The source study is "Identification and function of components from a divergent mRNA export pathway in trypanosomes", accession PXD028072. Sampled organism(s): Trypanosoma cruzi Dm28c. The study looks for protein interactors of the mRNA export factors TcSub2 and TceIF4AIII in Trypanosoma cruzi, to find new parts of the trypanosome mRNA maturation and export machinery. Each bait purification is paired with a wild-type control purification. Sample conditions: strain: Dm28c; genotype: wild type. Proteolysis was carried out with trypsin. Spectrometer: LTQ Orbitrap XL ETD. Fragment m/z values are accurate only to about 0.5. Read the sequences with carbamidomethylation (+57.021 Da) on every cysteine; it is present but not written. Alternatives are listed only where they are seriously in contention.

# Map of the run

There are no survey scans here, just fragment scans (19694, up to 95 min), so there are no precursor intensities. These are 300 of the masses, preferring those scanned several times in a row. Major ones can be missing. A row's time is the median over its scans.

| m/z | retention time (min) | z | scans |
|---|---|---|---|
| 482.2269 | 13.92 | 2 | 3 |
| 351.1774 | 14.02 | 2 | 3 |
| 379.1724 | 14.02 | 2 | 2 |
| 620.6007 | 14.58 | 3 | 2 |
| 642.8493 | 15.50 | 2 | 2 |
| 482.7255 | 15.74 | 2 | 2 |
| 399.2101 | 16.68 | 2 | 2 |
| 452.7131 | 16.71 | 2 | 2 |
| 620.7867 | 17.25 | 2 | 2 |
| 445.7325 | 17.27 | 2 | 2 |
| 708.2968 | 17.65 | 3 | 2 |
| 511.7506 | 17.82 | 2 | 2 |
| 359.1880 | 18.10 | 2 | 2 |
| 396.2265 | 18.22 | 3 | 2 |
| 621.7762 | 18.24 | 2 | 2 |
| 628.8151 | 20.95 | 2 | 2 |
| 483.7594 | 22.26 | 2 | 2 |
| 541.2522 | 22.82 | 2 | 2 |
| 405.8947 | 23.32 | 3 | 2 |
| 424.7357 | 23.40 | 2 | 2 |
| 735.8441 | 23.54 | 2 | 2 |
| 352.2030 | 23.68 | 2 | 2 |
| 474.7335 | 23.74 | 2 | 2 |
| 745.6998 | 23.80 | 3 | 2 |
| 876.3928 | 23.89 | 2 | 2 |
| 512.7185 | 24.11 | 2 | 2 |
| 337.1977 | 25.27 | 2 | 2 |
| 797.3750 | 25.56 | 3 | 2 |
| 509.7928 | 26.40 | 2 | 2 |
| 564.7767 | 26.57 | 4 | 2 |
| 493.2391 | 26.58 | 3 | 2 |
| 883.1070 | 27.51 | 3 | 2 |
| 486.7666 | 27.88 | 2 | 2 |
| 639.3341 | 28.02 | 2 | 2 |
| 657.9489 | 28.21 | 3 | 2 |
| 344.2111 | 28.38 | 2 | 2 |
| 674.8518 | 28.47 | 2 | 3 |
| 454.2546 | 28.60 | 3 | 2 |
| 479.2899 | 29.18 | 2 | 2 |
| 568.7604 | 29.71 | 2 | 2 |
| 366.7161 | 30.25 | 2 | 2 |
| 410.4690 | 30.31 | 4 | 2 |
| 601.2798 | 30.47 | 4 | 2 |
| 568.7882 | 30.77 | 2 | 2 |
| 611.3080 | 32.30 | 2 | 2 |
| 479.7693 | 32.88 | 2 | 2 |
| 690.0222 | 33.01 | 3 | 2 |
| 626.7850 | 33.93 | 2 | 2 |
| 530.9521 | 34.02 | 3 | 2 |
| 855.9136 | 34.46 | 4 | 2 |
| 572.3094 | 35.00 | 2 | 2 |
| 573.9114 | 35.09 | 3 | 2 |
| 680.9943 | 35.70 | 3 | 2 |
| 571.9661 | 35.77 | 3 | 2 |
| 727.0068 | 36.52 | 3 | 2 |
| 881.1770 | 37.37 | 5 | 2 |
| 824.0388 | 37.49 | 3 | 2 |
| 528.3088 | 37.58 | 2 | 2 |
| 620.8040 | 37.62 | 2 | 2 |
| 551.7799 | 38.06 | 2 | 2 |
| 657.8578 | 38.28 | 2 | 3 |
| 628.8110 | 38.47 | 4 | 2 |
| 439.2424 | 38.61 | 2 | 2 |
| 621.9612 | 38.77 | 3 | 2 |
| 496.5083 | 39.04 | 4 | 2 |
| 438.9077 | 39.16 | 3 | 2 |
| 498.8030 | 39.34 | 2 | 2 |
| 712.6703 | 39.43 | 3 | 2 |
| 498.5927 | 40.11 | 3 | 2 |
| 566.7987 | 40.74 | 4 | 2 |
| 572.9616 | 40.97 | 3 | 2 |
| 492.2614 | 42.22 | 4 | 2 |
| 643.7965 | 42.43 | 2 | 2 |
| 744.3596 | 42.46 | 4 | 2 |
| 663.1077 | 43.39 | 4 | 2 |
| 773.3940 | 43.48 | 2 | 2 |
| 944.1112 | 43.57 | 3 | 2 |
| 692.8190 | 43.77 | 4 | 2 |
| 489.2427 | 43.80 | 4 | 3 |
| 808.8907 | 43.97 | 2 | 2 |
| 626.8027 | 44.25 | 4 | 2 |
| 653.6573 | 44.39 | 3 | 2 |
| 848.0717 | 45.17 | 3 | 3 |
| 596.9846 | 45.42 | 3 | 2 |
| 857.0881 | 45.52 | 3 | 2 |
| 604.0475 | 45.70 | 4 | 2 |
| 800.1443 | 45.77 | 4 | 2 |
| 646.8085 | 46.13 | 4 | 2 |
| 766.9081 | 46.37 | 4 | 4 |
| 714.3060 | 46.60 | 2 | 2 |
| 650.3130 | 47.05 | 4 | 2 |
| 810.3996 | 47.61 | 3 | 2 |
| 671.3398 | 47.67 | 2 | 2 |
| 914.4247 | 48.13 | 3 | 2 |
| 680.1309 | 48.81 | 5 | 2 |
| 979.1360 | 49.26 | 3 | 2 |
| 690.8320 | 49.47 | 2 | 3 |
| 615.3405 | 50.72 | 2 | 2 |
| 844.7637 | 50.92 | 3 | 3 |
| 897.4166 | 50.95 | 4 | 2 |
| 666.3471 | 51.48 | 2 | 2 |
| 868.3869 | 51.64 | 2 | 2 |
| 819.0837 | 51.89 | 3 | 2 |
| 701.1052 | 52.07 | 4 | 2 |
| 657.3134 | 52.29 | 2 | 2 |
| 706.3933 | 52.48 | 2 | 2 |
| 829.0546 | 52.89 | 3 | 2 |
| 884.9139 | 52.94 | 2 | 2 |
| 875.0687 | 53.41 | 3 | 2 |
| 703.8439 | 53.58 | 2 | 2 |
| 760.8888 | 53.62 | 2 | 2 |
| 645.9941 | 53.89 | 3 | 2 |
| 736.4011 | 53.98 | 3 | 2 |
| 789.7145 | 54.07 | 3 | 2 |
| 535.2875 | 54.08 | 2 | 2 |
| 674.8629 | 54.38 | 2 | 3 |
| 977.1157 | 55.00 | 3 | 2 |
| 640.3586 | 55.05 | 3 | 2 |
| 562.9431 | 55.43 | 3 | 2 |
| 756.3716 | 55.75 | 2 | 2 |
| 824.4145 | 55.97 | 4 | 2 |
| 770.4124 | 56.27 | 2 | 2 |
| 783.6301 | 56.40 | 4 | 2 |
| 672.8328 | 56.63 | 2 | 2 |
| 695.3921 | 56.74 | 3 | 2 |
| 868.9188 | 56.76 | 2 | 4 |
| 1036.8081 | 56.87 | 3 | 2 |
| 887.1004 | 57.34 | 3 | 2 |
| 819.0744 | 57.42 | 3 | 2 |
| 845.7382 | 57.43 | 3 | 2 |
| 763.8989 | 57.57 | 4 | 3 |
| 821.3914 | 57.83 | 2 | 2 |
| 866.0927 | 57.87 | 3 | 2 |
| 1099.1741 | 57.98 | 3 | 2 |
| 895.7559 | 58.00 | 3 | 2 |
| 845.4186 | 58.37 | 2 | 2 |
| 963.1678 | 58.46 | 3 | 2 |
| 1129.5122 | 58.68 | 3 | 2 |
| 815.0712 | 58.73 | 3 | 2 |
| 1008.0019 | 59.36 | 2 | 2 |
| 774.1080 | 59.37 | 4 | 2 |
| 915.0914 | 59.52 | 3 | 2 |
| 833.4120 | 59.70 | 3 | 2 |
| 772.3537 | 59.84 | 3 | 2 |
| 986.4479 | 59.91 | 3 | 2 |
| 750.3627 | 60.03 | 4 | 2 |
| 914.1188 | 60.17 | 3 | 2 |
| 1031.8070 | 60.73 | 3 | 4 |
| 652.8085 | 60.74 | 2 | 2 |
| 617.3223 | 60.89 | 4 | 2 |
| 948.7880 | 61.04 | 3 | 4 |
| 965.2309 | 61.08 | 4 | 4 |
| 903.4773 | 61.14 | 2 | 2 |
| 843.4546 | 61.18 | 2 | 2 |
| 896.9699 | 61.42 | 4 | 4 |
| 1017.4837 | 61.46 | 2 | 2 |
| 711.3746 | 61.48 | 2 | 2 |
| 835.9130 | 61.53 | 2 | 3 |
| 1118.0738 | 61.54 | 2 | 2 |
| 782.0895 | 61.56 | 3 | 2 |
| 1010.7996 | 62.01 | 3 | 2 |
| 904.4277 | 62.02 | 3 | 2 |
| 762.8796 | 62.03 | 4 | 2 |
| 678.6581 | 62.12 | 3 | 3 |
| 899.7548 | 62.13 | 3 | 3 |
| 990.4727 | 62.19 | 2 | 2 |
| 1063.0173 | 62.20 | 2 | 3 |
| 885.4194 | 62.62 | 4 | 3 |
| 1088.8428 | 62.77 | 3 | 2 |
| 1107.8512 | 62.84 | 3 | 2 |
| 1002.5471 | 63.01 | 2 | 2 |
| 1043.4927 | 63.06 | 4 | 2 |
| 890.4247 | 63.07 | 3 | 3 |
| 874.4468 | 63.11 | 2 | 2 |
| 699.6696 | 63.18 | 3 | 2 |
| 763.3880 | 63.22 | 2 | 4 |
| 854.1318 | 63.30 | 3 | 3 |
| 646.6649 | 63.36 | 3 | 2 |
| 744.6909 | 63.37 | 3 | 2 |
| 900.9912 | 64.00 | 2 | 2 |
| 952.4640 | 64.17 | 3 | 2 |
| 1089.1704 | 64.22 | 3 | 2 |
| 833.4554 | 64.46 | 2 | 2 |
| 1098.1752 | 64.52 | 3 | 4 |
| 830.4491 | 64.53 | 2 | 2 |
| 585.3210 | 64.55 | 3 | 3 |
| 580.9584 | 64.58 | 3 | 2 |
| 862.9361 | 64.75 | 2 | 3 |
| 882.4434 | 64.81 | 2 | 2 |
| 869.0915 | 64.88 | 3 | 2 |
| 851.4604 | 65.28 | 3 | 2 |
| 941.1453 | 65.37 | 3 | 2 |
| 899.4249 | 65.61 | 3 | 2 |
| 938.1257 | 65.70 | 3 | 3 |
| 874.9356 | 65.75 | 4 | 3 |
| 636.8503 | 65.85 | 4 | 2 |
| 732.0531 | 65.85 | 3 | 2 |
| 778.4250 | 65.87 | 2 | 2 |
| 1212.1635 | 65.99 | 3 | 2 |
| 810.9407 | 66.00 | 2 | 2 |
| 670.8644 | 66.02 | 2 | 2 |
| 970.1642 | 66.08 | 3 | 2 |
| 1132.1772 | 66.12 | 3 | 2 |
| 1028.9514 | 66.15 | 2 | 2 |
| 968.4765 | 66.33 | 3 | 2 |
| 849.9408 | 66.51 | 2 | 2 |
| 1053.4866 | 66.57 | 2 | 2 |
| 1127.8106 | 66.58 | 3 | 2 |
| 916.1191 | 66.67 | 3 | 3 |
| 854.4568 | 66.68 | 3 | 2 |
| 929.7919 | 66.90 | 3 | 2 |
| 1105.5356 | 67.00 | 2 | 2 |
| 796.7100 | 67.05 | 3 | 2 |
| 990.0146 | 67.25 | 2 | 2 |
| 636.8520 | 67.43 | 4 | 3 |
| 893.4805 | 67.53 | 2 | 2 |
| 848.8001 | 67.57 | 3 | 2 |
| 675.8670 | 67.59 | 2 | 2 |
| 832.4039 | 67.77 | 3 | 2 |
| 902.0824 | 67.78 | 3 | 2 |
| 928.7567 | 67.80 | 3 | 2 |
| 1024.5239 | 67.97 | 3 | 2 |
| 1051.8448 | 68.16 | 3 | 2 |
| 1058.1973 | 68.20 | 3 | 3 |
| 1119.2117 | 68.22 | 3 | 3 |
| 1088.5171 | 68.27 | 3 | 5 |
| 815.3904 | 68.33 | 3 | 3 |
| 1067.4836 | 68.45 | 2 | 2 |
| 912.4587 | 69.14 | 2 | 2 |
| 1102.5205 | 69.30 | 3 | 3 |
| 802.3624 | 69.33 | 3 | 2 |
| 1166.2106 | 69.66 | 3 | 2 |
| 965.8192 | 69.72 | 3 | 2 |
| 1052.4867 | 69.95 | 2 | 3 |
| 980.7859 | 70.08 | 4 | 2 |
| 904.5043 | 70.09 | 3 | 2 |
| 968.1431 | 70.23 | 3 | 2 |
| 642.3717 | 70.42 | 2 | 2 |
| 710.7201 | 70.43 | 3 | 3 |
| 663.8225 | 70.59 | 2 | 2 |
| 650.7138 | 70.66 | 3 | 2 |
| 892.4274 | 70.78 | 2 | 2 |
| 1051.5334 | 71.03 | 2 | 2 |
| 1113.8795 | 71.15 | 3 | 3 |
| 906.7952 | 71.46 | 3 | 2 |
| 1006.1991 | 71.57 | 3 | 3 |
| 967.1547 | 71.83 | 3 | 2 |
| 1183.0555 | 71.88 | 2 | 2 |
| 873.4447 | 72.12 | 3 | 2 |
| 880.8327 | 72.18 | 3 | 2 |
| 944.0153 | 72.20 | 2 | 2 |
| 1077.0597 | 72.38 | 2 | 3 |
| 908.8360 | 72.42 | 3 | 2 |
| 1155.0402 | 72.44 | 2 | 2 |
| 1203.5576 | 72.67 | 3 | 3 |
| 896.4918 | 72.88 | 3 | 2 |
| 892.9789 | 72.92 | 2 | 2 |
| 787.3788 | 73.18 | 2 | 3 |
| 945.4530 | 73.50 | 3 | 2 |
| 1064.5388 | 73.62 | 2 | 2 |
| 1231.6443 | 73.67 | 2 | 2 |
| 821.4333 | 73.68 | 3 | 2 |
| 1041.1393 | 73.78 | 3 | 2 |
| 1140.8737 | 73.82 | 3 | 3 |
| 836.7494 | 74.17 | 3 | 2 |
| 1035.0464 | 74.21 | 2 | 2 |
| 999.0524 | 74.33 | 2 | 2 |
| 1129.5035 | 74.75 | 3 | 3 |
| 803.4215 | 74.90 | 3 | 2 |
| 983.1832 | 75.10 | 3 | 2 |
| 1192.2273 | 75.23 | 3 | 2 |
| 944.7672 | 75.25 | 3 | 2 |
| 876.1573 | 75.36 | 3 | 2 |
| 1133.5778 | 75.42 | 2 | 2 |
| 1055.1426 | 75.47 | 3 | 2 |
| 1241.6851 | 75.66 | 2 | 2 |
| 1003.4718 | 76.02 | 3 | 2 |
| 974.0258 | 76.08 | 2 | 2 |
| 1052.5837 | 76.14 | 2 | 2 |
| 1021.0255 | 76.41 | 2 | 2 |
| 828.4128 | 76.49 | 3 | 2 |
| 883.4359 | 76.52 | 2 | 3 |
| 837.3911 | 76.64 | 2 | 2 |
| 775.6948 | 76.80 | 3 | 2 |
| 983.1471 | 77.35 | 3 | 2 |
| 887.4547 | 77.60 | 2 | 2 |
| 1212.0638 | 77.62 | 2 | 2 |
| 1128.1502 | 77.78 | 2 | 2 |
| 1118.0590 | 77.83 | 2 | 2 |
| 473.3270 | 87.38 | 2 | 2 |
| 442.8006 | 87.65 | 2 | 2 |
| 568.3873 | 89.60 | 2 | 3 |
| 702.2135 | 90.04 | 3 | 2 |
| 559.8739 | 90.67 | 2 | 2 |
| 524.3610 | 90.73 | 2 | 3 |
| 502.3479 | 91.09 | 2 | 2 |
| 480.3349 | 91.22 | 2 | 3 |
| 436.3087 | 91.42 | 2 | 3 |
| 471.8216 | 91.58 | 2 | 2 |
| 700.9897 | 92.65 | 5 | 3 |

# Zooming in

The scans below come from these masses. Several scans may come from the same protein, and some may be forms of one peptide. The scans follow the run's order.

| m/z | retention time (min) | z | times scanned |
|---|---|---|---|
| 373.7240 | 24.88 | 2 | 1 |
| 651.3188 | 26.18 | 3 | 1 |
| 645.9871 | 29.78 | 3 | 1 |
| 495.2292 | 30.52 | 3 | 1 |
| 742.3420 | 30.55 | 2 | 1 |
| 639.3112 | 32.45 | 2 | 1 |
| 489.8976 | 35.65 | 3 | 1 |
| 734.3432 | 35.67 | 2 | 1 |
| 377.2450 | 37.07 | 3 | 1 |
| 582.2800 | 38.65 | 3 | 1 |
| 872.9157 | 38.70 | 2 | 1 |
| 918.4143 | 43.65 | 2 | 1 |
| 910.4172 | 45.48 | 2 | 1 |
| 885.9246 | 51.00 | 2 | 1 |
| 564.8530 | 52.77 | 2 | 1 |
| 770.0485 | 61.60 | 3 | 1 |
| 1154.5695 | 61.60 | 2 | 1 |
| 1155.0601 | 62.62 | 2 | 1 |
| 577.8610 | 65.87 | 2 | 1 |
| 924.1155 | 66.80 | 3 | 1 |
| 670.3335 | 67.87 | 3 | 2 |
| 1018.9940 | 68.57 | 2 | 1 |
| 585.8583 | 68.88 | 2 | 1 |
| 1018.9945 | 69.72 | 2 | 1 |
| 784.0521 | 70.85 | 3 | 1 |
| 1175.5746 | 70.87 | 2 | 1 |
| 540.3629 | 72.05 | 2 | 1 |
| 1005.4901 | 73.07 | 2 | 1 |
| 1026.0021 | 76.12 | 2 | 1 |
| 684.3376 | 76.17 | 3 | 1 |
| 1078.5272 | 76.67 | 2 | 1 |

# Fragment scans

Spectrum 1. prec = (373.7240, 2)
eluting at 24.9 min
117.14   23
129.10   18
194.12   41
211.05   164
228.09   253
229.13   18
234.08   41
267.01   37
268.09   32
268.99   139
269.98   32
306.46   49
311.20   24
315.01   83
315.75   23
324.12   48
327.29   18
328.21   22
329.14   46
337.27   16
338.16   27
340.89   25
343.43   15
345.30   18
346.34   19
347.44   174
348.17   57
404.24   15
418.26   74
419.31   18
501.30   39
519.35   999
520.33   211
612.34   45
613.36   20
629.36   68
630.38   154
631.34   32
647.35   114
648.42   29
Best hit: VQTALSK, probability 99%
Protein: Uncharacterized protein (C4B63_251g12, A0A2V2UPB6)
Peak labels: 519.35 [y5], 228.09 [b2], 520.33 [y5+i], 211.05 [b2-NH3], 630.38 [y6-NH3], 647.35 [y6], 418.26 [y4], 629.36 [y6-H2O], 324.12 [y6^2], 329.14 [b3], 234.08 [y2], 501.30 [y5-H2O], 631.34 [y6-NH3+i], 648.42 [y6+i], 311.20 [b3-H2O], 419.31 [y4+i], 129.10 [y1-H2O]

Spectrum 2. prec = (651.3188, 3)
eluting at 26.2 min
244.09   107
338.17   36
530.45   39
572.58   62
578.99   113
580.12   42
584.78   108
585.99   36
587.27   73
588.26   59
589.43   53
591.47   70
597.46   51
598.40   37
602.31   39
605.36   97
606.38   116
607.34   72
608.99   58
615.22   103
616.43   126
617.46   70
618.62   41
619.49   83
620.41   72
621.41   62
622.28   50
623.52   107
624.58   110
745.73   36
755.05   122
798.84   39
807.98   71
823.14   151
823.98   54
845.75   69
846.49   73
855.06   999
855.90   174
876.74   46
Best hit: SLHYSTM(+15.99)EVDASKKDPK, probability 90%
Protein: Uncharacterized protein (C4B63_251g12, A0A2V2UPB6)
Peak labels: 855.06 [b15^2], 584.78 [y15^3], 623.52 [y11-H2O^2], 244.09 [y2], 615.22 [y5], 807.98 [y14^2], 338.17 [b3]

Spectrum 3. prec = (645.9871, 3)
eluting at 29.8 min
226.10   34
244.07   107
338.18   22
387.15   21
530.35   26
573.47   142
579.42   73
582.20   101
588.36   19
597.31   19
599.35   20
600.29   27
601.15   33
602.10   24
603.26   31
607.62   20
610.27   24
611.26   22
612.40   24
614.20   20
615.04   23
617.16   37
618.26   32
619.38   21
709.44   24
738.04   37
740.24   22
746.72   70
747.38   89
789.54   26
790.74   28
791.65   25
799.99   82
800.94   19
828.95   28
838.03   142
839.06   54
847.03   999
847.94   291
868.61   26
Relative to scan 2, the neutral mass is about 16.00 Da lighter. The peaks in common include that scan's b3 and y2. Shifted by that mass, divided by the ion's charge: scan 2's b15^2 to 847.03, y14^2 to 799.99.
Best hit: SLHYSTMEVDASKKDPK, probability 99%
Protein: Uncharacterized protein (C4B63_251g12, A0A2V2UPB6)
Peak labels: 847.03 [b15^2], 838.03 [b15-H2O^2], 573.47 [b10-H2O^2 or y15-H2O^3], 244.07 [y2], 582.20 [b10^2], 799.99 [y14^2], 868.61 [y15^2], 789.54 [b14^2], 338.18 [b3], 588.36 [b5]

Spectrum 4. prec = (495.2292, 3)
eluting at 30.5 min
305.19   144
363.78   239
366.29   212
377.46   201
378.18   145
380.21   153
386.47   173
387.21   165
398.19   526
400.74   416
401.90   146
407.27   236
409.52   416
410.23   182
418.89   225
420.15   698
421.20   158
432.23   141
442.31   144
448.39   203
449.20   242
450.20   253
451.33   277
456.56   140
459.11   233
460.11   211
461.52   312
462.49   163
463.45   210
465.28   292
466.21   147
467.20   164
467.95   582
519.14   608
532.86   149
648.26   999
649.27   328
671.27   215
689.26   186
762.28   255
Best hit: SLHYSTM(+15.99)EVDASK, probability 99%
Protein: Uncharacterized protein (C4B63_251g12, A0A2V2UPB6)
Peak labels: 648.26 [y6], 420.15 [y4], 519.14 [y5], 398.19 [y7^2], 649.27 [y6+i], 418.89 [b7^2], 689.26 [b6], 421.20 [y4+i], 532.86 [b9^2], 305.19 [y3]

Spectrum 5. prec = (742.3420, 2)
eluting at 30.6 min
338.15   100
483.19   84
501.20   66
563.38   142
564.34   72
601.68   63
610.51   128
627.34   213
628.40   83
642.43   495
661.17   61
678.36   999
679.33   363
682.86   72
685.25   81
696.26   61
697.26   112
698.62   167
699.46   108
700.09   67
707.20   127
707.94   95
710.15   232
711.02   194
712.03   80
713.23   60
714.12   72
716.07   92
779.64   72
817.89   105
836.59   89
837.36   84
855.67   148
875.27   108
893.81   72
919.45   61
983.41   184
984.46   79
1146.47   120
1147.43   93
Best hit: SLHYSTM(+15.99)EVDASK, probability 99%
Protein: Uncharacterized protein (C4B63_251g12, A0A2V2UPB6)
Peak labels: 642.43 [y11^2], 983.41 [y9], 1146.47 [y10], 338.15 [b3], 1147.43 [y10+i], 836.59 [b7], 984.46 [y9+i], 661.17 [a6]

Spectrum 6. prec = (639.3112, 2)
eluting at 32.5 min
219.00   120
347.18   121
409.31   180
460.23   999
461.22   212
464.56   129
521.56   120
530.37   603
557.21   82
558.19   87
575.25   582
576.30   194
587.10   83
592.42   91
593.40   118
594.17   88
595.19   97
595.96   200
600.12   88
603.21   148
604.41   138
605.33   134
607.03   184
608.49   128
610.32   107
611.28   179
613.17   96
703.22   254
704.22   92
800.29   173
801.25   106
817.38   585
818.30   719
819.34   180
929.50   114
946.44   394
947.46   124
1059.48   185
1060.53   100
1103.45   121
Best hit: SMLENKDLGDR, probability 99%
Protein: Uncharacterized protein (C4B63_251g12, A0A2V2UPB6)
Peak labels: 460.23 [y4], 818.30 [b7], 530.37 [y9^2], 817.38 [y7], 575.25 [y5], 946.44 [y8], 703.22 [b6 or y6], 461.22 [b4], 595.96 [y10^2], 576.30 [y5+i], 1059.48 [y9], 819.34 [b7+i], 409.31 [y7^2], 800.29 [b7-H2O], 947.46 [y8+i], 1103.45 [b10], 347.18 [y3], 219.00 [b2], 801.25 [b7-H2O+i], 1060.53 [y9+i], 558.19 [b5-NH3 or y5-NH3], 557.21 [b5-H2O or y5-H2O]

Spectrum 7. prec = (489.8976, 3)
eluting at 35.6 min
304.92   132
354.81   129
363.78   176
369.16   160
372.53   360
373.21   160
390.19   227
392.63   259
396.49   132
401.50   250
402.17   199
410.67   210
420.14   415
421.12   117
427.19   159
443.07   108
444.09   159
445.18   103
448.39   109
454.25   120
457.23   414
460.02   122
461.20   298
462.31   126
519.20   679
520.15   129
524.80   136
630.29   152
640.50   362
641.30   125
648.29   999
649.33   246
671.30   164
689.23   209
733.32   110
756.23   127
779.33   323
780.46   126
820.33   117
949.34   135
Against scan 4, this peptide measures about 15.99 Da lighter. Shared peaks include that scan's b6, y4, y5 and y6. Moved by the same mass, divided by the ion's charge: scan 4's b7^2 to 410.67, b9^2 to 524.80, y7^2 to 390.19.
Best hit: SLHYSTMEVDASK, probability 90%
Protein: Uncharacterized protein (C4B63_251g12, A0A2V2UPB6)
Peak labels: 648.29 [y6], 519.20 [y5], 420.14 [y4], 779.33 [y7], 649.33 [y6+i], 390.19 [y7^2], 410.67 [b7^2], 689.23 [b6], 671.30 [b6-H2O], 630.29 [y6-H2O], 524.80 [b9^2], 949.34 [b8], 520.15 [y5+i], 780.46 [y7+i], 820.33 [b7], 421.12 [y4+i]

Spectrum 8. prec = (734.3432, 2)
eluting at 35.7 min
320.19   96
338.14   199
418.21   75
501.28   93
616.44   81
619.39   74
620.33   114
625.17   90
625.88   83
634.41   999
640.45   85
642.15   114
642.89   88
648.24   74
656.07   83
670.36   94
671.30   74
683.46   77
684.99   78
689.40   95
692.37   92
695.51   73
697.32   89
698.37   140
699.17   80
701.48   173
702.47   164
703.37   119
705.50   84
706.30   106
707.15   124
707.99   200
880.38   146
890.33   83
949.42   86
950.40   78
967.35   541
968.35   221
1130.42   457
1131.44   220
Same neutral mass as scan 7, in a different charge state and at about the same time. Recurring here: scan 7's b6, b8 and y6.
Best hit: SLHYSTMEVDASK, probability 99%
Protein: Uncharacterized protein (C4B63_251g12, A0A2V2UPB6)
Peak labels: 634.41 [y11^2], 967.35 [y9], 1130.42 [y10], 968.35 [y9+i], 1131.44 [y10+i], 338.14 [b3], 880.38 [y8], 320.19 [b3-H2O], 689.40 [b6], 501.28 [b4], 949.42 [b8], 648.24 [y6]

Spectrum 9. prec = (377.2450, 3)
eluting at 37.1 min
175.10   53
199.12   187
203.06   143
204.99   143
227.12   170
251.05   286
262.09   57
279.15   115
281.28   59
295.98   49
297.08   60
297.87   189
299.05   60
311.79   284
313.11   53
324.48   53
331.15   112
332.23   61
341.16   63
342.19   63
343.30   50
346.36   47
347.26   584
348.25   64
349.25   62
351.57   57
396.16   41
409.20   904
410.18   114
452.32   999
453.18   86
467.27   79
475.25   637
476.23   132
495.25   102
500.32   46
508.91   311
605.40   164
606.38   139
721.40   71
Best hit: LLGKLPVPHR, probability 50% / LIGKLPVPHR, probability 50%
The I/L forms fit the peaks equally well.
Protein: Uncharacterized protein (C4B63_251g12, A0A2V2UPB6)
Peak labels (best match): 452.32 [y8^2], 409.20 [y3], 508.91 [y9^2], 311.79 [b6^2], 199.12 [a2], 227.12 [b2], 605.40 [y5], 204.99 [y3^2], 410.18 [y3+i], 721.40 [b7], 175.10 [y1]

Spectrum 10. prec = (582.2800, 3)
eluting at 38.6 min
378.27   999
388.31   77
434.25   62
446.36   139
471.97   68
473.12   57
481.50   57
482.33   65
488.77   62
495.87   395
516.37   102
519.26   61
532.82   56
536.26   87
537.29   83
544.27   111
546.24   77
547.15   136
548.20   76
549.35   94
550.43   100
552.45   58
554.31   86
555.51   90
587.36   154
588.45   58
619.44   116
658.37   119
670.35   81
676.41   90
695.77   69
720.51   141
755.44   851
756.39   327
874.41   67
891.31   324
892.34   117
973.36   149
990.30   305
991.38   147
Best hit: FADANEENVPAAQVNR, probability 99%
Protein: Uncharacterized protein (C4B63_251g12, A0A2V2UPB6)
Peak labels: 378.27 [y7^2], 755.44 [y7], 495.87 [b9^2], 756.39 [y7+i], 891.31 [b8], 990.30 [b9], 587.36 [y5], 973.36 [b9-NH3], 991.38 [b9+i], 446.36 [b8^2], 658.37 [y6], 892.34 [b8+i], 544.27 [b10^2], 516.37 [y4], 549.35 [y10^2], 670.35 [b13-H2O^2], 388.31 [y3], 874.41 [b8-NH3], 519.26 [b5], 588.45 [y5+i]

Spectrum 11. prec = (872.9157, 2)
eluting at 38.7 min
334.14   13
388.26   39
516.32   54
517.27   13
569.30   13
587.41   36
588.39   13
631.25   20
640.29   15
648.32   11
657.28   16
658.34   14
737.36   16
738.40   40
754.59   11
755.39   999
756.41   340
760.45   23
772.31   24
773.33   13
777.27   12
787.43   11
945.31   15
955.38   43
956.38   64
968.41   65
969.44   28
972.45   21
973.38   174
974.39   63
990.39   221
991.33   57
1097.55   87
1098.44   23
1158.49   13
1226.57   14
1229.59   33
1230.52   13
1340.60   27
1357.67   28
The same neutral mass as scan 10, in a different charge state and at about the same time. Recurring here: that scan's b9, y3, y4, y5 and y7.
Best hit: FADANEENVPAAQVNR, probability 99%
Protein: Uncharacterized protein (C4B63_251g12, A0A2V2UPB6)
Peak labels: 755.39 [y7], 756.41 [y7+i], 990.39 [b9], 973.38 [b9-NH3], 1097.55 [y10], 968.41 [y9], 974.39 [b9-NH3+i], 991.33 [b9+i], 516.32 [y4], 738.40 [y7-NH3], 388.26 [y3], 587.41 [y5], 1229.59 [b12], 1357.67 [b13], 969.44 [y9+i], 1098.44 [y10+i], 760.45 [b7-NH3], 972.45 [b9-H2O], 631.25 [b6-NH3], 737.36 [y7-H2O], 569.30 [y5-H2O], 334.14 [b3], 517.27 [y4+i], 1230.52 [b12+i], 588.39 [y5+i], 1158.49 [b11], 777.27 [b7], 648.32 [b6]

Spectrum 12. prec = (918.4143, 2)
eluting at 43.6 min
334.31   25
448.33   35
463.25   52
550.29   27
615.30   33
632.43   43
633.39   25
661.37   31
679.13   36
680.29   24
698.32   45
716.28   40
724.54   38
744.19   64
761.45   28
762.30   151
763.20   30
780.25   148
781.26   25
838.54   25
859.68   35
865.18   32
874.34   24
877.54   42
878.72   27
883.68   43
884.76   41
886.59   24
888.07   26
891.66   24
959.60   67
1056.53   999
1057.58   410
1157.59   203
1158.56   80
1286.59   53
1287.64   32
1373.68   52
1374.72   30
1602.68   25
Best hit: M(+15.99)ADESETPPTELADVSK, probability 99%
Protein: Uncharacterized protein (C4B63_251g12, A0A2V2UPB6)
Peak labels: 1056.53 [y10], 1057.58 [y10+i], 1157.59 [y11], 762.30 [b7-H2O], 780.25 [b7], 1158.56 [y11+i], 959.60 [y9], 1286.59 [y12], 1373.68 [y13], 463.25 [b4], 632.43 [y6], 877.54 [b8], 679.13 [b6], 448.33 [y4], 615.30 [y6-NH3], 1287.64 [y12+i], 661.37 [b6-H2O], 1374.72 [y13+i], 763.20 [b7-H2O+i], 761.45 [y7], 550.29 [b5], 878.72 [b8+i], 1602.68 [b15], 334.31 [b3], 781.26 [b7+i]

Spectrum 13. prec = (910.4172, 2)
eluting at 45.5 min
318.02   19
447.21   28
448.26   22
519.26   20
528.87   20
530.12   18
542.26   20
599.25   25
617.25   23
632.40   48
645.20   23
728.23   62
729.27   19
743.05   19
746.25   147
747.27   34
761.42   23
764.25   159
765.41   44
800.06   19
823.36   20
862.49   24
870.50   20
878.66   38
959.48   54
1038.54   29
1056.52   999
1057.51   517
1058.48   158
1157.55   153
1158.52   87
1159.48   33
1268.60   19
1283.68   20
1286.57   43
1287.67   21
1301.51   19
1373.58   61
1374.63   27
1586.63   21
Relative to scan 12, this peptide measures about 15.99 Da lighter. Shared peaks include scan 12's y4, y6, y7, y9, y10, y11, y12 and y13. Shifted by that mass: scan 12's b3 to 318.02, b4 to 447.21, b7 to 764.25, b15 to 1586.63.
Best hit: MADESETPPTELADVSK, probability 99%
Protein: Uncharacterized protein (C4B63_251g12, A0A2V2UPB6)
Peak labels: 1056.52 [y10], 1057.51 [y10+i], 764.25 [b7], 1157.55 [y11], 746.25 [b7-H2O], 1158.52 [y11+i], 1373.58 [y13], 959.48 [y9], 632.40 [y6], 765.41 [b7+i], 1286.57 [y12], 1038.54 [y10-H2O], 447.21 [b4], 1374.63 [y13+i], 862.49 [y8], 645.20 [b6-H2O], 761.42 [y7], 448.26 [y4], 1586.63 [b15], 1287.67 [y12+i], 528.87 [y10^2], 519.26 [y5], 1268.60 [y12-H2O], 1301.51 [b12], 318.02 [b3]

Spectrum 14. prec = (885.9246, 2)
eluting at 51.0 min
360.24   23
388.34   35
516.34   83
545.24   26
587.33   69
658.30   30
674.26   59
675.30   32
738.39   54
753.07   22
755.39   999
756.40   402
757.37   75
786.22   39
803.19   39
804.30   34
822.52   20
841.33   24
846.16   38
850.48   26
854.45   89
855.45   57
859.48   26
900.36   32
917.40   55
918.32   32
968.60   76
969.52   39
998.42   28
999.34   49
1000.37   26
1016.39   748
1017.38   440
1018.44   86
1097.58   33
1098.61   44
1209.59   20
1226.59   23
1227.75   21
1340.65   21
Compared with scan 10, this peptide measures about 26.02 Da heavier. Recurring here: scan 10's y3, y4, y5, y6 and y7. Moved by the same mass: that scan's b5 to 545.24, b8 to 917.40, b9 to 1016.39.
Best hit: (+26.02)-FADANEENVPAAQVNR, probability 85%
Protein: Uncharacterized protein (C4B63_251g12, A0A2V2UPB6)
Peak labels: 755.39 [y7], 1016.39 [b9], 1017.38 [b9+i], 756.40 [y7+i], 854.45 [y8], 516.34 [y4], 968.60 [y9], 587.33 [y5], 674.26 [b6], 855.45 [y8+i], 917.40 [b8], 738.39 [y7-NH3], 999.34 [b9-NH3], 786.22 [b7-NH3], 803.19 [b7], 969.52 [y9+i], 388.34 [y3], 1097.58 [y10], 900.36 [b8-NH3], 675.30 [b6+i], 918.32 [b8+i], 658.30 [y6], 998.42 [b9-H2O], 545.24 [b5], 1000.37 [b9-NH3+i], 360.24 [b3], 1226.59 [y11], 1340.65 [y12], 1227.75 [y11+i], 1209.59 [y11-NH3]

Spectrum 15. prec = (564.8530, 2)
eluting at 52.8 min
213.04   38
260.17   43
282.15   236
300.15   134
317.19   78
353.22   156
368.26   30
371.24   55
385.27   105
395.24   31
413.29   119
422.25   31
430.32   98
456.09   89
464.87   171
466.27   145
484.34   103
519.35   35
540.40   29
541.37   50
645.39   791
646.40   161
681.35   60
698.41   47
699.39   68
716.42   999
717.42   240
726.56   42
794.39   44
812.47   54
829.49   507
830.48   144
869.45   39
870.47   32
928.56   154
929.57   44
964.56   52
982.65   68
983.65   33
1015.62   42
Best hit: LSVLASQLGIK, probability 99%
Protein: Uncharacterized protein (C4B63_251g12, A0A2V2UPB6)
Peak labels: 716.42 [y7], 645.39 [y6], 829.49 [y8], 717.42 [y7+i], 282.15 [b3-H2O], 464.87 [y9^2], 646.40 [y6+i], 928.56 [y9], 466.27 [b5-H2O], 830.48 [y8+i], 300.15 [b3], 413.29 [b4], 385.27 [a4], 484.34 [b5], 430.32 [y4], 317.19 [y3], 982.65 [b10], 681.35 [b7-H2O], 964.56 [b10-H2O], 541.37 [y5-NH3], 698.41 [y7-H2O], 794.39 [b8-H2O], 929.57 [y9+i], 260.17 [y2], 1015.62 [y10], 869.45 [b9], 983.65 [b10+i], 395.24 [b4-H2O], 540.40 [y5-H2O]

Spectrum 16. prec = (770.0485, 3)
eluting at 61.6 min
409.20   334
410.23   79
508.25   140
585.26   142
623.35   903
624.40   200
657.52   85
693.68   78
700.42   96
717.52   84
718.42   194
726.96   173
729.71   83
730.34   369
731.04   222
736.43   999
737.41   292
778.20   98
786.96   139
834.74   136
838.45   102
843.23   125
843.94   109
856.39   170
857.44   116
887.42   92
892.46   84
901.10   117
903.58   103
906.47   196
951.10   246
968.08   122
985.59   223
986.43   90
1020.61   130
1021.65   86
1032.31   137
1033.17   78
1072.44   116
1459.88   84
Best hit: LTAGLEDGVESSENGLLDVYAR, probability 99%
Protein: Uncharacterized protein (C4B63_251g12, A0A2V2UPB6)
Peak labels: 736.43 [y6], 623.35 [y5], 730.34 [b15^2], 409.20 [y3], 737.41 [y6+i], 985.59 [b10], 624.40 [y5+i], 906.47 [y8], 726.96 [y13^2], 856.39 [b9], 585.26 [b6], 508.25 [y4], 786.96 [b16^2], 1032.31 [b20^2], 1020.61 [y9], 843.23 [b17^2], 901.10 [b18^2], 857.44 [b9+i], 1072.44 [b11], 838.45 [b9-H2O], 700.42 [b7], 986.43 [b10+i], 1021.65 [y9+i], 410.23 [y3+i], 693.68 [b14-NH3^2]

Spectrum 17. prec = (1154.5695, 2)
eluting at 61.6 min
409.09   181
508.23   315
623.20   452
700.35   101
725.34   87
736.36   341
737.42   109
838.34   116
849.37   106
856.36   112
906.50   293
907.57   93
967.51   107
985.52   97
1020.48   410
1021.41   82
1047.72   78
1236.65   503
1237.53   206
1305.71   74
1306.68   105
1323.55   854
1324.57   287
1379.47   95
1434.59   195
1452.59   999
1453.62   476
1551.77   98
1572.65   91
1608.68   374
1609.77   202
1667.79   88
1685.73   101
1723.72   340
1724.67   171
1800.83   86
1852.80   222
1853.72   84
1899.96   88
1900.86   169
The same neutral mass as scan 16, in a different charge state and at about the same time. The peaks in common include scan 16's b9, b10, y3, y4, y5, y6, y8 and y9.
Best hit: LTAGLEDGVESSENGLLDVYAR, probability 99%
Protein: Uncharacterized protein (C4B63_251g12, A0A2V2UPB6)
Peak labels: 1452.59 [y13], 1323.55 [y12], 1236.65 [y11], 1453.62 [y13+i], 623.20 [y5], 1020.48 [y9], 1608.68 [y15], 736.36 [y6], 1723.72 [y16], 508.23 [y4], 906.50 [y8], 1324.57 [y12+i], 1852.80 [y17], 1237.53 [y11+i], 1609.77 [y15+i], 1434.59 [y13-H2O], 409.09 [y3], 1724.67 [y16+i], 838.34 [b9-H2O], 856.36 [b9], 737.42 [y6+i], 967.51 [b10-H2O], 849.37 [y7], 700.35 [b7], 1685.73 [b17], 1551.77 [y14], 985.52 [b10], 907.57 [y8+i], 1572.65 [b16], 1899.96 [b19], 1667.79 [b17-H2O], 1800.83 [b18], 1853.72 [y17+i], 1021.41 [y9+i], 1047.72 [y20^2], 1305.71 [y12-H2O]

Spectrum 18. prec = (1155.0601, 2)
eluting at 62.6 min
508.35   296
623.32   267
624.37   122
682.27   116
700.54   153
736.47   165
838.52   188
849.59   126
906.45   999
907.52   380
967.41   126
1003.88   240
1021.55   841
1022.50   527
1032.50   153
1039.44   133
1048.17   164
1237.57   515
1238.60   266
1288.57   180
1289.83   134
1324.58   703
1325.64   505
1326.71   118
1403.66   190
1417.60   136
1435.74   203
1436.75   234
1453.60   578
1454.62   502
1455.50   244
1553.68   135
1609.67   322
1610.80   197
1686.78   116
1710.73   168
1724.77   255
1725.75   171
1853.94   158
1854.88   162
Compared with scan 17, this peptide measures about 0.98 Da heavier. Recurring here: scan 17's y4, y5, y6, y7, y8 and y20^2.
Best hit: LTAGLEDGVESSEN(+0.98)GLLDVYAR, probability 99%
Protein: Uncharacterized protein (C4B63_251g12, A0A2V2UPB6)
Peak labels: 906.45 [y8], 1021.55 [y9], 1324.58 [y12], 1453.60 [y13], 1022.50 [y9+i], 1237.57 [y11], 1325.64 [y12+i], 1454.62 [y13+i], 907.52 [y8+i], 1609.67 [y15], 508.35 [y4], 623.32 [y5], 1238.60 [y11+i], 1724.77 [y16], 1435.74 [y13-H2O], 1610.80 [y15+i], 1403.66 [b14], 838.52 [b9-H2O], 1288.57 [b13], 1725.75 [y16+i], 736.47 [y6], 1048.17 [y20^2], 1854.88 [y17+i], 1853.94 [y17], 967.41 [b10-H2O], 849.59 [y7], 624.37 [y5+i], 1686.78 [b17], 682.27 [b7-H2O]

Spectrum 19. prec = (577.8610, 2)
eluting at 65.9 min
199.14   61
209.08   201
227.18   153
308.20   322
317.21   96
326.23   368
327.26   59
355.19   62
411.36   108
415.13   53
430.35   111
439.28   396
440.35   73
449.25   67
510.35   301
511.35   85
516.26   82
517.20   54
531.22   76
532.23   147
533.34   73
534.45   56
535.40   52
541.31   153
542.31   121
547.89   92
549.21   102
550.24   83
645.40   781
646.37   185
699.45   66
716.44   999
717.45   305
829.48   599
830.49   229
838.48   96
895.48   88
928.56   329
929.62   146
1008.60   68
Against scan 15, this peptide measures about 26.02 Da heavier. Shared peaks include scan 15's y3, y4, y6, y7, y8 and y9. Moved by the same mass: that scan's b3 to 326.23, b4 to 439.28, b5 to 510.35, b9 to 895.48, b10 to 1008.60.
Best hit: (+26.02)-LSVLASQLGIK, probability 85%
Protein: Uncharacterized protein (C4B63_251g12, A0A2V2UPB6)
Peak labels: 716.44 [y7], 645.40 [y6], 829.48 [y8], 439.28 [b4], 326.23 [b3], 928.56 [y9], 308.20 [b3-H2O], 717.45 [y7+i], 510.35 [b5], 830.49 [y8+i], 209.08 [b2-H2O], 646.37 [y6+i], 541.31 [y5-NH3], 227.18 [b2], 929.62 [y9+i], 430.35 [y4], 411.36 [a4], 838.48 [b8], 317.21 [y3], 895.48 [b9], 511.35 [b5+i], 440.35 [b4+i], 1008.60 [b10], 699.45 [y7-NH3], 199.14 [a2], 415.13 [y8^2]

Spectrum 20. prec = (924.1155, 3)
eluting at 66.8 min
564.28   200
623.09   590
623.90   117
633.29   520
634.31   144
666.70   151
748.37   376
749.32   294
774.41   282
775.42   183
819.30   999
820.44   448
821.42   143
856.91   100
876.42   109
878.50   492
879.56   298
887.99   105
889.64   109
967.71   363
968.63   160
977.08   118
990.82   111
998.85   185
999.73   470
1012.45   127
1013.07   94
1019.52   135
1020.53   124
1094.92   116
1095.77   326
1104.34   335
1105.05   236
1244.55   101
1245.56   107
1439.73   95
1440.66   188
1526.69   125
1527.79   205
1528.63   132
Best hit: ALTDYPLPYEYLSPGATVADPTCQK, probability 90%
Protein: Uncharacterized protein (C4B63_251g12, A0A2V2UPB6)
Peak labels: 819.30 [y7], 623.09 [y12^2], 633.29 [y5], 820.44 [y7+i], 748.37 [y6], 967.71 [b18-H2O^2], 1104.34 [y20^2], 774.41 [b7], 564.28 [b5], 998.85 [y18^2], 775.42 [b7+i], 666.70 [y13^2], 634.31 [y5+i], 1019.52 [y9], 1012.45 [b19^2], 1526.69 [b13], 876.42 [b16^2], 1244.55 [y12], 1439.73 [b12]

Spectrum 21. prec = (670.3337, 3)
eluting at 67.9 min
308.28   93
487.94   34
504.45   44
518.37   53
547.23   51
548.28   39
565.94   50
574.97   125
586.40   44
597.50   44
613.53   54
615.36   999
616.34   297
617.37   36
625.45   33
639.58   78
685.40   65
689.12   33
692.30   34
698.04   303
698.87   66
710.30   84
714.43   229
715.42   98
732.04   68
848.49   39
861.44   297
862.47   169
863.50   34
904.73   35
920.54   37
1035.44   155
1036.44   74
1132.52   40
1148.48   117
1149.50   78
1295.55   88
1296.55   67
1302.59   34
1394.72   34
Best hit: SNSEEYPDILFVPTLER, probability 99%
Protein: Uncharacterized protein (C4B63_251g12, A0A2V2UPB6)
Peak labels: 615.36 [y5], 698.04 [b12^2], 616.34 [y5+i], 714.43 [y6], 1035.44 [b9], 574.97 [b10^2], 1148.48 [b10], 715.42 [y6+i], 308.28 [y5^2], 1295.55 [b11], 710.30 [b6], 1149.50 [b10+i], 1036.44 [b9+i], 732.04 [y12^2], 1296.55 [b11+i], 547.23 [b5], 565.94 [b10-H2O^2], 904.73 [y15^2], 1394.72 [b12], 692.30 [b6-H2O], 487.94 [y8^2]

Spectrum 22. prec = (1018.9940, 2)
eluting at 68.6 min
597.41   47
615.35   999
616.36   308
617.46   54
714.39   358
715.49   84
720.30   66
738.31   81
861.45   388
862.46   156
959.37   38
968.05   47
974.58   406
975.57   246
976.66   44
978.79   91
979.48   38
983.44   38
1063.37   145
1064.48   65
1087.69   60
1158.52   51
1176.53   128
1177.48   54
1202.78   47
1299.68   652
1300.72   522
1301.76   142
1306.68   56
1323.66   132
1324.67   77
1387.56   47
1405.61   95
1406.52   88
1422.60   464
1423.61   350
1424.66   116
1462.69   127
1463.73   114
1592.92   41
Relative to scan 21, the neutral mass is about 27.99 Da heavier. The peaks in common include scan 21's y5 and y6. Moved by the same mass: that scan's b6 to 738.31, b9 to 1063.37, b10 to 1176.53, b11 to 1323.66, b12 to 1422.60.
Best hit: SNS(+27.99)EEYPDILFVPTLER, probability 55% / S(+27.99)NSEEYPDILFVPTLER, probability 15% / (+27.99)-SNSEEYPDILFVPTLER, probability 10%
Same sequence; the site is what is uncertain.
Protein: Uncharacterized protein (C4B63_251g12, A0A2V2UPB6), if the peptide is right
Peak labels (best match): 615.35 [y5], 1299.68 [y11], 1300.72 [y11+i], 1422.60 [b12], 974.58 [y8], 861.45 [y7], 714.39 [y6], 1423.61 [b12+i], 616.36 [y5+i], 862.46 [y7+i], 1063.37 [b9], 1323.66 [b11], 1176.53 [b10], 1462.69 [y12], 1463.73 [y12+i], 1405.61 [b12-NH3], 1406.52 [b12-NH3+i], 715.49 [y6+i], 738.31 [b6], 1324.67 [b11+i], 720.30 [b6-H2O], 1064.48 [b9+i], 1087.69 [y9], 1177.48 [b10+i], 1158.52 [b10-H2O], 1202.78 [y10], 597.41 [y5-H2O]

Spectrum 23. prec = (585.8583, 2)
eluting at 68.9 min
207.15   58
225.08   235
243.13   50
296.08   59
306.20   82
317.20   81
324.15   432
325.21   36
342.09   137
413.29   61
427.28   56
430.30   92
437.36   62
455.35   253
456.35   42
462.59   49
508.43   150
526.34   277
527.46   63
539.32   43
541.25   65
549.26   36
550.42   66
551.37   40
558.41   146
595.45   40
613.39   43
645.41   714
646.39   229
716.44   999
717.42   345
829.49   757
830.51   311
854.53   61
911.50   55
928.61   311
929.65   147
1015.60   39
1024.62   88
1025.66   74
Against scan 15, this peptide measures about 42.01 Da heavier. Recurring here: scan 15's y3, y4, y6, y7, y8, y9 and y10. Moved by the same mass: that scan's b3 to 342.09, b4 to 455.35, b5 to 526.34, b9 to 911.50, b10 to 1024.62.
Best hit: (+42.01)-LSVLASQLGIK, probability 80%
Protein: Uncharacterized protein (C4B63_251g12, A0A2V2UPB6), if the peptide is right
Peak labels: 716.44 [y7], 829.49 [y8], 645.41 [y6], 324.15 [b3-H2O], 717.42 [y7+i], 830.51 [y8+i], 928.61 [y9], 526.34 [b5], 455.35 [b4], 225.08 [b2-H2O], 646.39 [y6+i], 508.43 [y10^2 or b5-H2O], 929.65 [y9+i], 558.41 [y5], 342.09 [b3], 430.30 [y4], 1024.62 [b10], 317.20 [y3], 541.25 [y5-NH3], 527.46 [b5+i], 437.36 [b4-H2O], 413.29 [y4-NH3], 854.53 [b8], 427.28 [a4], 911.50 [b9], 243.13 [b2], 613.39 [b6], 456.35 [b4+i], 595.45 [b6-H2O], 1015.60 [y10]

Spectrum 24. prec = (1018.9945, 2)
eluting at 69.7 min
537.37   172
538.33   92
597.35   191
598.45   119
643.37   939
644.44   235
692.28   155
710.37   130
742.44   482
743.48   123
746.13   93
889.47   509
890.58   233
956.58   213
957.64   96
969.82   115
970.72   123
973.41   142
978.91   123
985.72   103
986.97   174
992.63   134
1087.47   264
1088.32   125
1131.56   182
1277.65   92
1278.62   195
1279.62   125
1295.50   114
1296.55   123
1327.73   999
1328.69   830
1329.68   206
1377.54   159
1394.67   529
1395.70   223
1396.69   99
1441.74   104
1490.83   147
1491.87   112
Best hit: SNSEEYPDILFVPT(+27.99)LER, probability 35%
Protein: Uncharacterized protein (C4B63_251g12, A0A2V2UPB6), if the peptide is right
Peak labels: 1327.73 [y11], 643.37 [y5], 1328.69 [y11+i], 1394.67 [b12], 889.47 [y7], 742.44 [y6], 644.44 [y5+i], 890.58 [y7+i], 1395.70 [b12+i], 1278.62 [b11-NH3], 1131.56 [b10-NH3], 692.28 [b6-H2O], 1490.83 [y12], 710.37 [b6], 1279.62 [b11-NH3+i], 743.48 [y6+i], 1295.50 [b11], 1491.87 [y12+i], 746.13 [y12^2], 1277.65 [b11-H2O]

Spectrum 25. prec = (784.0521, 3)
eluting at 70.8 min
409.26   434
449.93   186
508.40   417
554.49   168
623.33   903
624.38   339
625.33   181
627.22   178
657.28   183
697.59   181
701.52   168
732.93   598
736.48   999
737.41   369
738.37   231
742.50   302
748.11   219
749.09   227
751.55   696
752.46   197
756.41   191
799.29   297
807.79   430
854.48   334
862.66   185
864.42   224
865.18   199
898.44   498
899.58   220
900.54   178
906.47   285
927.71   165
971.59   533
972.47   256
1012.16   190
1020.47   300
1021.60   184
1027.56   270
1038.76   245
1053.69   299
Compared with scan 17, this peptide measures about 42.01 Da heavier. Shared peaks include scan 17's y3, y4, y5, y6, y8 and y9. Moved by the same mass: scan 17's b9 to 898.44, b10 to 1027.56.
Best hit: (+42.01)-LTAGLEDGVESSENGLLDVYAR, probability 80%
Protein: Uncharacterized protein (C4B63_251g12, A0A2V2UPB6), if the peptide is right
Peak labels: 736.48 [y6], 623.33 [y5], 751.55 [b15^2], 971.59 [b19^2], 898.44 [b9], 409.26 [y3], 807.79 [b16^2], 508.40 [y4], 737.41 [y6+i], 624.38 [y5+i], 742.50 [b7 or b15-H2O^2], 1020.47 [y9], 906.47 [y8], 1027.56 [b10], 1038.76 [y20-H2O^2], 864.42 [b17^2], 899.58 [b9+i], 1012.16 [y19^2], 862.66 [y16^2], 1021.60 [y9+i], 627.22 [b6]

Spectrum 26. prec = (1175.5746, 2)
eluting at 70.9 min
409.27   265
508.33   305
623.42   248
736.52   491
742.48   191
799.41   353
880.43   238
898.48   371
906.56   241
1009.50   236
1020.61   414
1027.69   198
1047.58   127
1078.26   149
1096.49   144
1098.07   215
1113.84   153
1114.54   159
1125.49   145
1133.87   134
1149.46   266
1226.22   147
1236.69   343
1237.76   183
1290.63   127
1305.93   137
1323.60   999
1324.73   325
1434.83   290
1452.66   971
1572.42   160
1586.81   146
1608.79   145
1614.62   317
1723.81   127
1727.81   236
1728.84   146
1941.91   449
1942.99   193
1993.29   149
Compared with scan 17, the neutral mass is about 42.01 Da heavier. Shared peaks include scan 17's y8, y9, y11, y12, y13, y15, y16 and y20^2. Moved by the same mass: that scan's b7 to 742.48, b9 to 898.48, b10 to 1027.69, b16 to 1614.62, b17 to 1727.81.
Best hit: (+42.01)-LTAGLEDGVESSENGLLDVYAR, probability 90%
Protein: Uncharacterized protein (C4B63_251g12, A0A2V2UPB6)
Peak labels: 1323.60 [y12], 1452.66 [y13], 736.52 [y6], 1941.91 [b19], 1020.61 [y9], 898.48 [b9], 799.41 [b8], 1236.69 [y11], 1324.73 [y12+i], 1614.62 [b16], 508.33 [y4], 1434.83 [y13-H2O], 1149.46 [y10], 409.27 [y3], 623.42 [y5], 906.56 [y8], 880.43 [b9-H2O], 1009.50 [b10-H2O], 1727.81 [b17], 1098.07 [y21^2], 1027.69 [b10], 1942.99 [b19+i], 742.48 [b7], 1237.76 [y11+i], 1114.54 [b11], 1586.81 [a16], 1728.84 [b17+i], 1608.79 [y15], 1096.49 [b11-H2O], 1047.58 [y20^2], 1723.81 [y16]

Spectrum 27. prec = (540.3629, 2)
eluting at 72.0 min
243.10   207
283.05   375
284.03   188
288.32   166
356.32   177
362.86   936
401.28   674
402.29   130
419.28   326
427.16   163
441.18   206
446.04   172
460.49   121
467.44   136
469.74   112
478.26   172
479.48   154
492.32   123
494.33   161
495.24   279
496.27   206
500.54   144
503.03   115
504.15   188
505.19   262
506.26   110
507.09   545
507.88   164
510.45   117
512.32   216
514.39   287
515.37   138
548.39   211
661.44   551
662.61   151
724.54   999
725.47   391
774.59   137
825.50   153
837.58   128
Best hit: ELLPLILLR, probability 99%
Protein: Dihydroxyacetone phosphate acyltransferase (TCDM_03538, V5DJS7)
Peak labels: 724.54 [y6], 362.86 [y6^2], 401.28 [y3], 661.44 [b6-H2O], 725.47 [y6+i], 419.28 [y7^2], 514.39 [y4], 548.39 [b5-H2O], 243.10 [b2], 356.32 [b3], 288.32 [y2], 662.61 [b6-H2O+i], 774.59 [b7-H2O], 402.29 [y3+i], 837.58 [y7]

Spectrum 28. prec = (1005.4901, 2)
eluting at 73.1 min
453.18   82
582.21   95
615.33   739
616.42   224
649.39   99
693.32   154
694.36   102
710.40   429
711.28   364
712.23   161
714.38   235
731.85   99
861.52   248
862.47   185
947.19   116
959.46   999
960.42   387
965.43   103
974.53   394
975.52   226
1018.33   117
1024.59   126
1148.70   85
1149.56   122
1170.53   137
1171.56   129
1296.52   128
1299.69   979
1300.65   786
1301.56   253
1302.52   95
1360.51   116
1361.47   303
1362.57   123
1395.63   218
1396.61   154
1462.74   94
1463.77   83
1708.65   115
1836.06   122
Relative to scan 21, this peptide measures about 0.99 Da heavier. Recurring here: that scan's y5, y6 and y12^2.
Best hit: SN(+0.98)SEEYPDILFVPTLER, probability 85%
Protein: Uncharacterized protein (C4B63_251g12, A0A2V2UPB6)
Peak labels: 1299.69 [y11], 1300.65 [y11+i], 615.33 [y5], 974.53 [y8], 861.52 [y7], 714.38 [y6], 975.52 [y8+i], 616.42 [y5+i], 1395.63 [b12], 693.32 [b6-H2O], 1396.61 [b12+i], 1296.52 [b11], 1149.56 [b10], 1018.33 [b9-H2O], 731.85 [y12^2], 1462.74 [y12], 1463.77 [y12+i]

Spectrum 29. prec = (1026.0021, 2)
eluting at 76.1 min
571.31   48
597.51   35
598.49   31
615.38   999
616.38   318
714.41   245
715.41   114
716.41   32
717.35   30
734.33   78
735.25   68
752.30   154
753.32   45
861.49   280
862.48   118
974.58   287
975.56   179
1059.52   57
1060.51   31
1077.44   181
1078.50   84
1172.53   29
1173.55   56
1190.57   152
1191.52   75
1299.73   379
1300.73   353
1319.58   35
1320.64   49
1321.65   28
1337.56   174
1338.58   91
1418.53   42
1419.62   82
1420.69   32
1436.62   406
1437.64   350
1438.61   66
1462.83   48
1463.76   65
Best hit: unknown

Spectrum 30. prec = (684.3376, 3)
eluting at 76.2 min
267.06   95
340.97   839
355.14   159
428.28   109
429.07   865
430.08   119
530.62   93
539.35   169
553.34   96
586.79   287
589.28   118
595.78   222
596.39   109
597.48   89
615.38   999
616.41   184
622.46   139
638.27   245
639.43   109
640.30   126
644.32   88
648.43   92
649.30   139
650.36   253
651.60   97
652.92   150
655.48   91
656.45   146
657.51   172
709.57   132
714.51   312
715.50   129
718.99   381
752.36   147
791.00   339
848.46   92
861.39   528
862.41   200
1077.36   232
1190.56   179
Best hit: (+42.01)-SNSEEYPDILFVPTLER, probability 35%
Protein: Uncharacterized protein (C4B63_251g12, A0A2V2UPB6), if the peptide is right
Peak labels: 615.38 [y5], 861.39 [y7], 718.99 [b12^2], 714.51 [y6], 586.79 [b10-H2O^2], 650.36 [y11^2], 1077.36 [b9], 595.78 [b10^2], 862.41 [y7+i], 616.41 [y5+i], 1190.56 [b10], 539.35 [b9^2], 752.36 [b6], 715.50 [y6+i], 589.28 [b5]

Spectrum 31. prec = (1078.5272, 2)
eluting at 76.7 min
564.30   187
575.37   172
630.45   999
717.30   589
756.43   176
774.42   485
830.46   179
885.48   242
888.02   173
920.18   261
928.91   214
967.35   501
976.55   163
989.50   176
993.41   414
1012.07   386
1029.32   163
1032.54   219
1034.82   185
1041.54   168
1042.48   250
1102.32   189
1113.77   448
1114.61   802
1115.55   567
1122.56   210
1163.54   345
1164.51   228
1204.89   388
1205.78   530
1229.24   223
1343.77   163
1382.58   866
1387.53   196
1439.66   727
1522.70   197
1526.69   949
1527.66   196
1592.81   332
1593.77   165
Compared with scan 20, this peptide measures about 614.28 Da lighter. Shared peaks include scan 20's b5, b7, b12 and b13. Moved by the same mass: scan 20's y12 to 630.45 (y7 here).
Best hit: ALTDYPLPYEYLSPGATVAD, probability 90%
Protein: Uncharacterized protein (C4B63_251g12, A0A2V2UPB6)
Peak labels: 630.45 [y7], 1526.69 [b13], 1382.58 [y13], 1439.66 [b12], 717.30 [y8], 774.42 [b7], 993.41 [y10], 1163.54 [b10], 1592.81 [y15], 1164.51 [b10+i], 1122.56 [y11], 1527.66 [b13+i], 564.30 [b5], 830.46 [y9], 756.43 [b7-H2O], 1593.77 [y15+i]

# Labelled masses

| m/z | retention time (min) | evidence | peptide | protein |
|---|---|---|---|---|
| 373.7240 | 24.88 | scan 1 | VQTALSK | Uncharacterized protein (A0A2V2UPB6) |
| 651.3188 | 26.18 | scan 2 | SLHYSTM(+15.99)EVDASKKDPK | Uncharacterized protein (A0A2V2UPB6) |
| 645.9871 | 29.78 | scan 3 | SLHYSTMEVDASKKDPK | Uncharacterized protein (A0A2V2UPB6) |
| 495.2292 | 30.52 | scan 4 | SLHYSTM(+15.99)EVDASK | Uncharacterized protein (A0A2V2UPB6) |
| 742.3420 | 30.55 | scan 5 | SLHYSTM(+15.99)EVDASK | Uncharacterized protein (A0A2V2UPB6) |
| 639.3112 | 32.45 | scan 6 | SMLENKDLGDR | Uncharacterized protein (A0A2V2UPB6) |
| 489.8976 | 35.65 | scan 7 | SLHYSTMEVDASK | Uncharacterized protein (A0A2V2UPB6) |
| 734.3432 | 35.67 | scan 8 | SLHYSTMEVDASK | Uncharacterized protein (A0A2V2UPB6) |
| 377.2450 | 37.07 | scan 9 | LLGKLPVPHR (I or L uncertain) | Uncharacterized protein (A0A2V2UPB6) |
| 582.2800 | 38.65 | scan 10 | FADANEENVPAAQVNR | Uncharacterized protein (A0A2V2UPB6) |
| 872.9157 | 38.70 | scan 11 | FADANEENVPAAQVNR | Uncharacterized protein (A0A2V2UPB6) |
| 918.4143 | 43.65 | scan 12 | M(+15.99)ADESETPPTELADVSK | Uncharacterized protein (A0A2V2UPB6) |
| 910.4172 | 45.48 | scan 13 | MADESETPPTELADVSK | Uncharacterized protein (A0A2V2UPB6) |
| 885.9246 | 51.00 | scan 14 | (+26.02)-FADANEENVPAAQVNR | Uncharacterized protein (A0A2V2UPB6) |
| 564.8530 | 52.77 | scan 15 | LSVLASQLGIK | Uncharacterized protein (A0A2V2UPB6) |
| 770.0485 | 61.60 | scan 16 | LTAGLEDGVESSENGLLDVYAR | Uncharacterized protein (A0A2V2UPB6) |
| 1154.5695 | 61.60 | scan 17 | LTAGLEDGVESSENGLLDVYAR | Uncharacterized protein (A0A2V2UPB6) |
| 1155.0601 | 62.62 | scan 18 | LTAGLEDGVESSEN(+0.98)GLLDVYAR | Uncharacterized protein (A0A2V2UPB6) |
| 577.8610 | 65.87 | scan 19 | (+26.02)-LSVLASQLGIK | Uncharacterized protein (A0A2V2UPB6) |
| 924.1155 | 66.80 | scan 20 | ALTDYPLPYEYLSPGATVADPTCQK | Uncharacterized protein (A0A2V2UPB6) |
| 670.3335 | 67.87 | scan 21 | SNSEEYPDILFVPTLER | Uncharacterized protein (A0A2V2UPB6) |
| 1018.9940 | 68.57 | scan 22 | SNS(+27.99)EEYPDILFVPTLER (uncertain) | Uncharacterized protein (A0A2V2UPB6), if the peptide is right |
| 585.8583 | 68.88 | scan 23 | (+42.01)-LSVLASQLGIK (uncertain) | Uncharacterized protein (A0A2V2UPB6), if the peptide is right |
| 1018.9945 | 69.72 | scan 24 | SNSEEYPDILFVPT(+27.99)LER (only a guess) | Uncharacterized protein (A0A2V2UPB6), if the peptide is right |
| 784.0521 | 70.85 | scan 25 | (+42.01)-LTAGLEDGVESSENGLLDVYAR (uncertain) | Uncharacterized protein (A0A2V2UPB6), if the peptide is right |
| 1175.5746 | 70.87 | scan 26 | (+42.01)-LTAGLEDGVESSENGLLDVYAR | Uncharacterized protein (A0A2V2UPB6) |
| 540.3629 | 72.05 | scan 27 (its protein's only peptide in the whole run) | ELLPLILLR | Dihydroxyacetone phosphate acyltransferase (V5DJS7) (rests on one peptide) |
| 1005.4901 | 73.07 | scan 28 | SN(+0.98)SEEYPDILFVPTLER | Uncharacterized protein (A0A2V2UPB6) |
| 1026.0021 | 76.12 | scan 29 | unknown | - |
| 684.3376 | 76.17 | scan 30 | (+42.01)-SNSEEYPDILFVPTLER (only a guess) | Uncharacterized protein (A0A2V2UPB6), if the peptide is right |
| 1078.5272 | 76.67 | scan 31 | ALTDYPLPYEYLSPGATVAD | Uncharacterized protein (A0A2V2UPB6) |

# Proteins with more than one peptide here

- Scans 1, 2, 3, 4, 5, 6, 7, 8, 9, 10, 11, 12, 13, 14, 15, 16, 17, 18, 19, 20, 21, 26, 28 and 31: 12 peptides of Uncharacterized protein (C4B63_251g12, A0A2V2UPB6). These scans cover residues 250-266, 278-317, 328-366, 380-411 and 415-439 of its 455 residues. Scans 22, 23, 24, 25 and 30 may belong here too.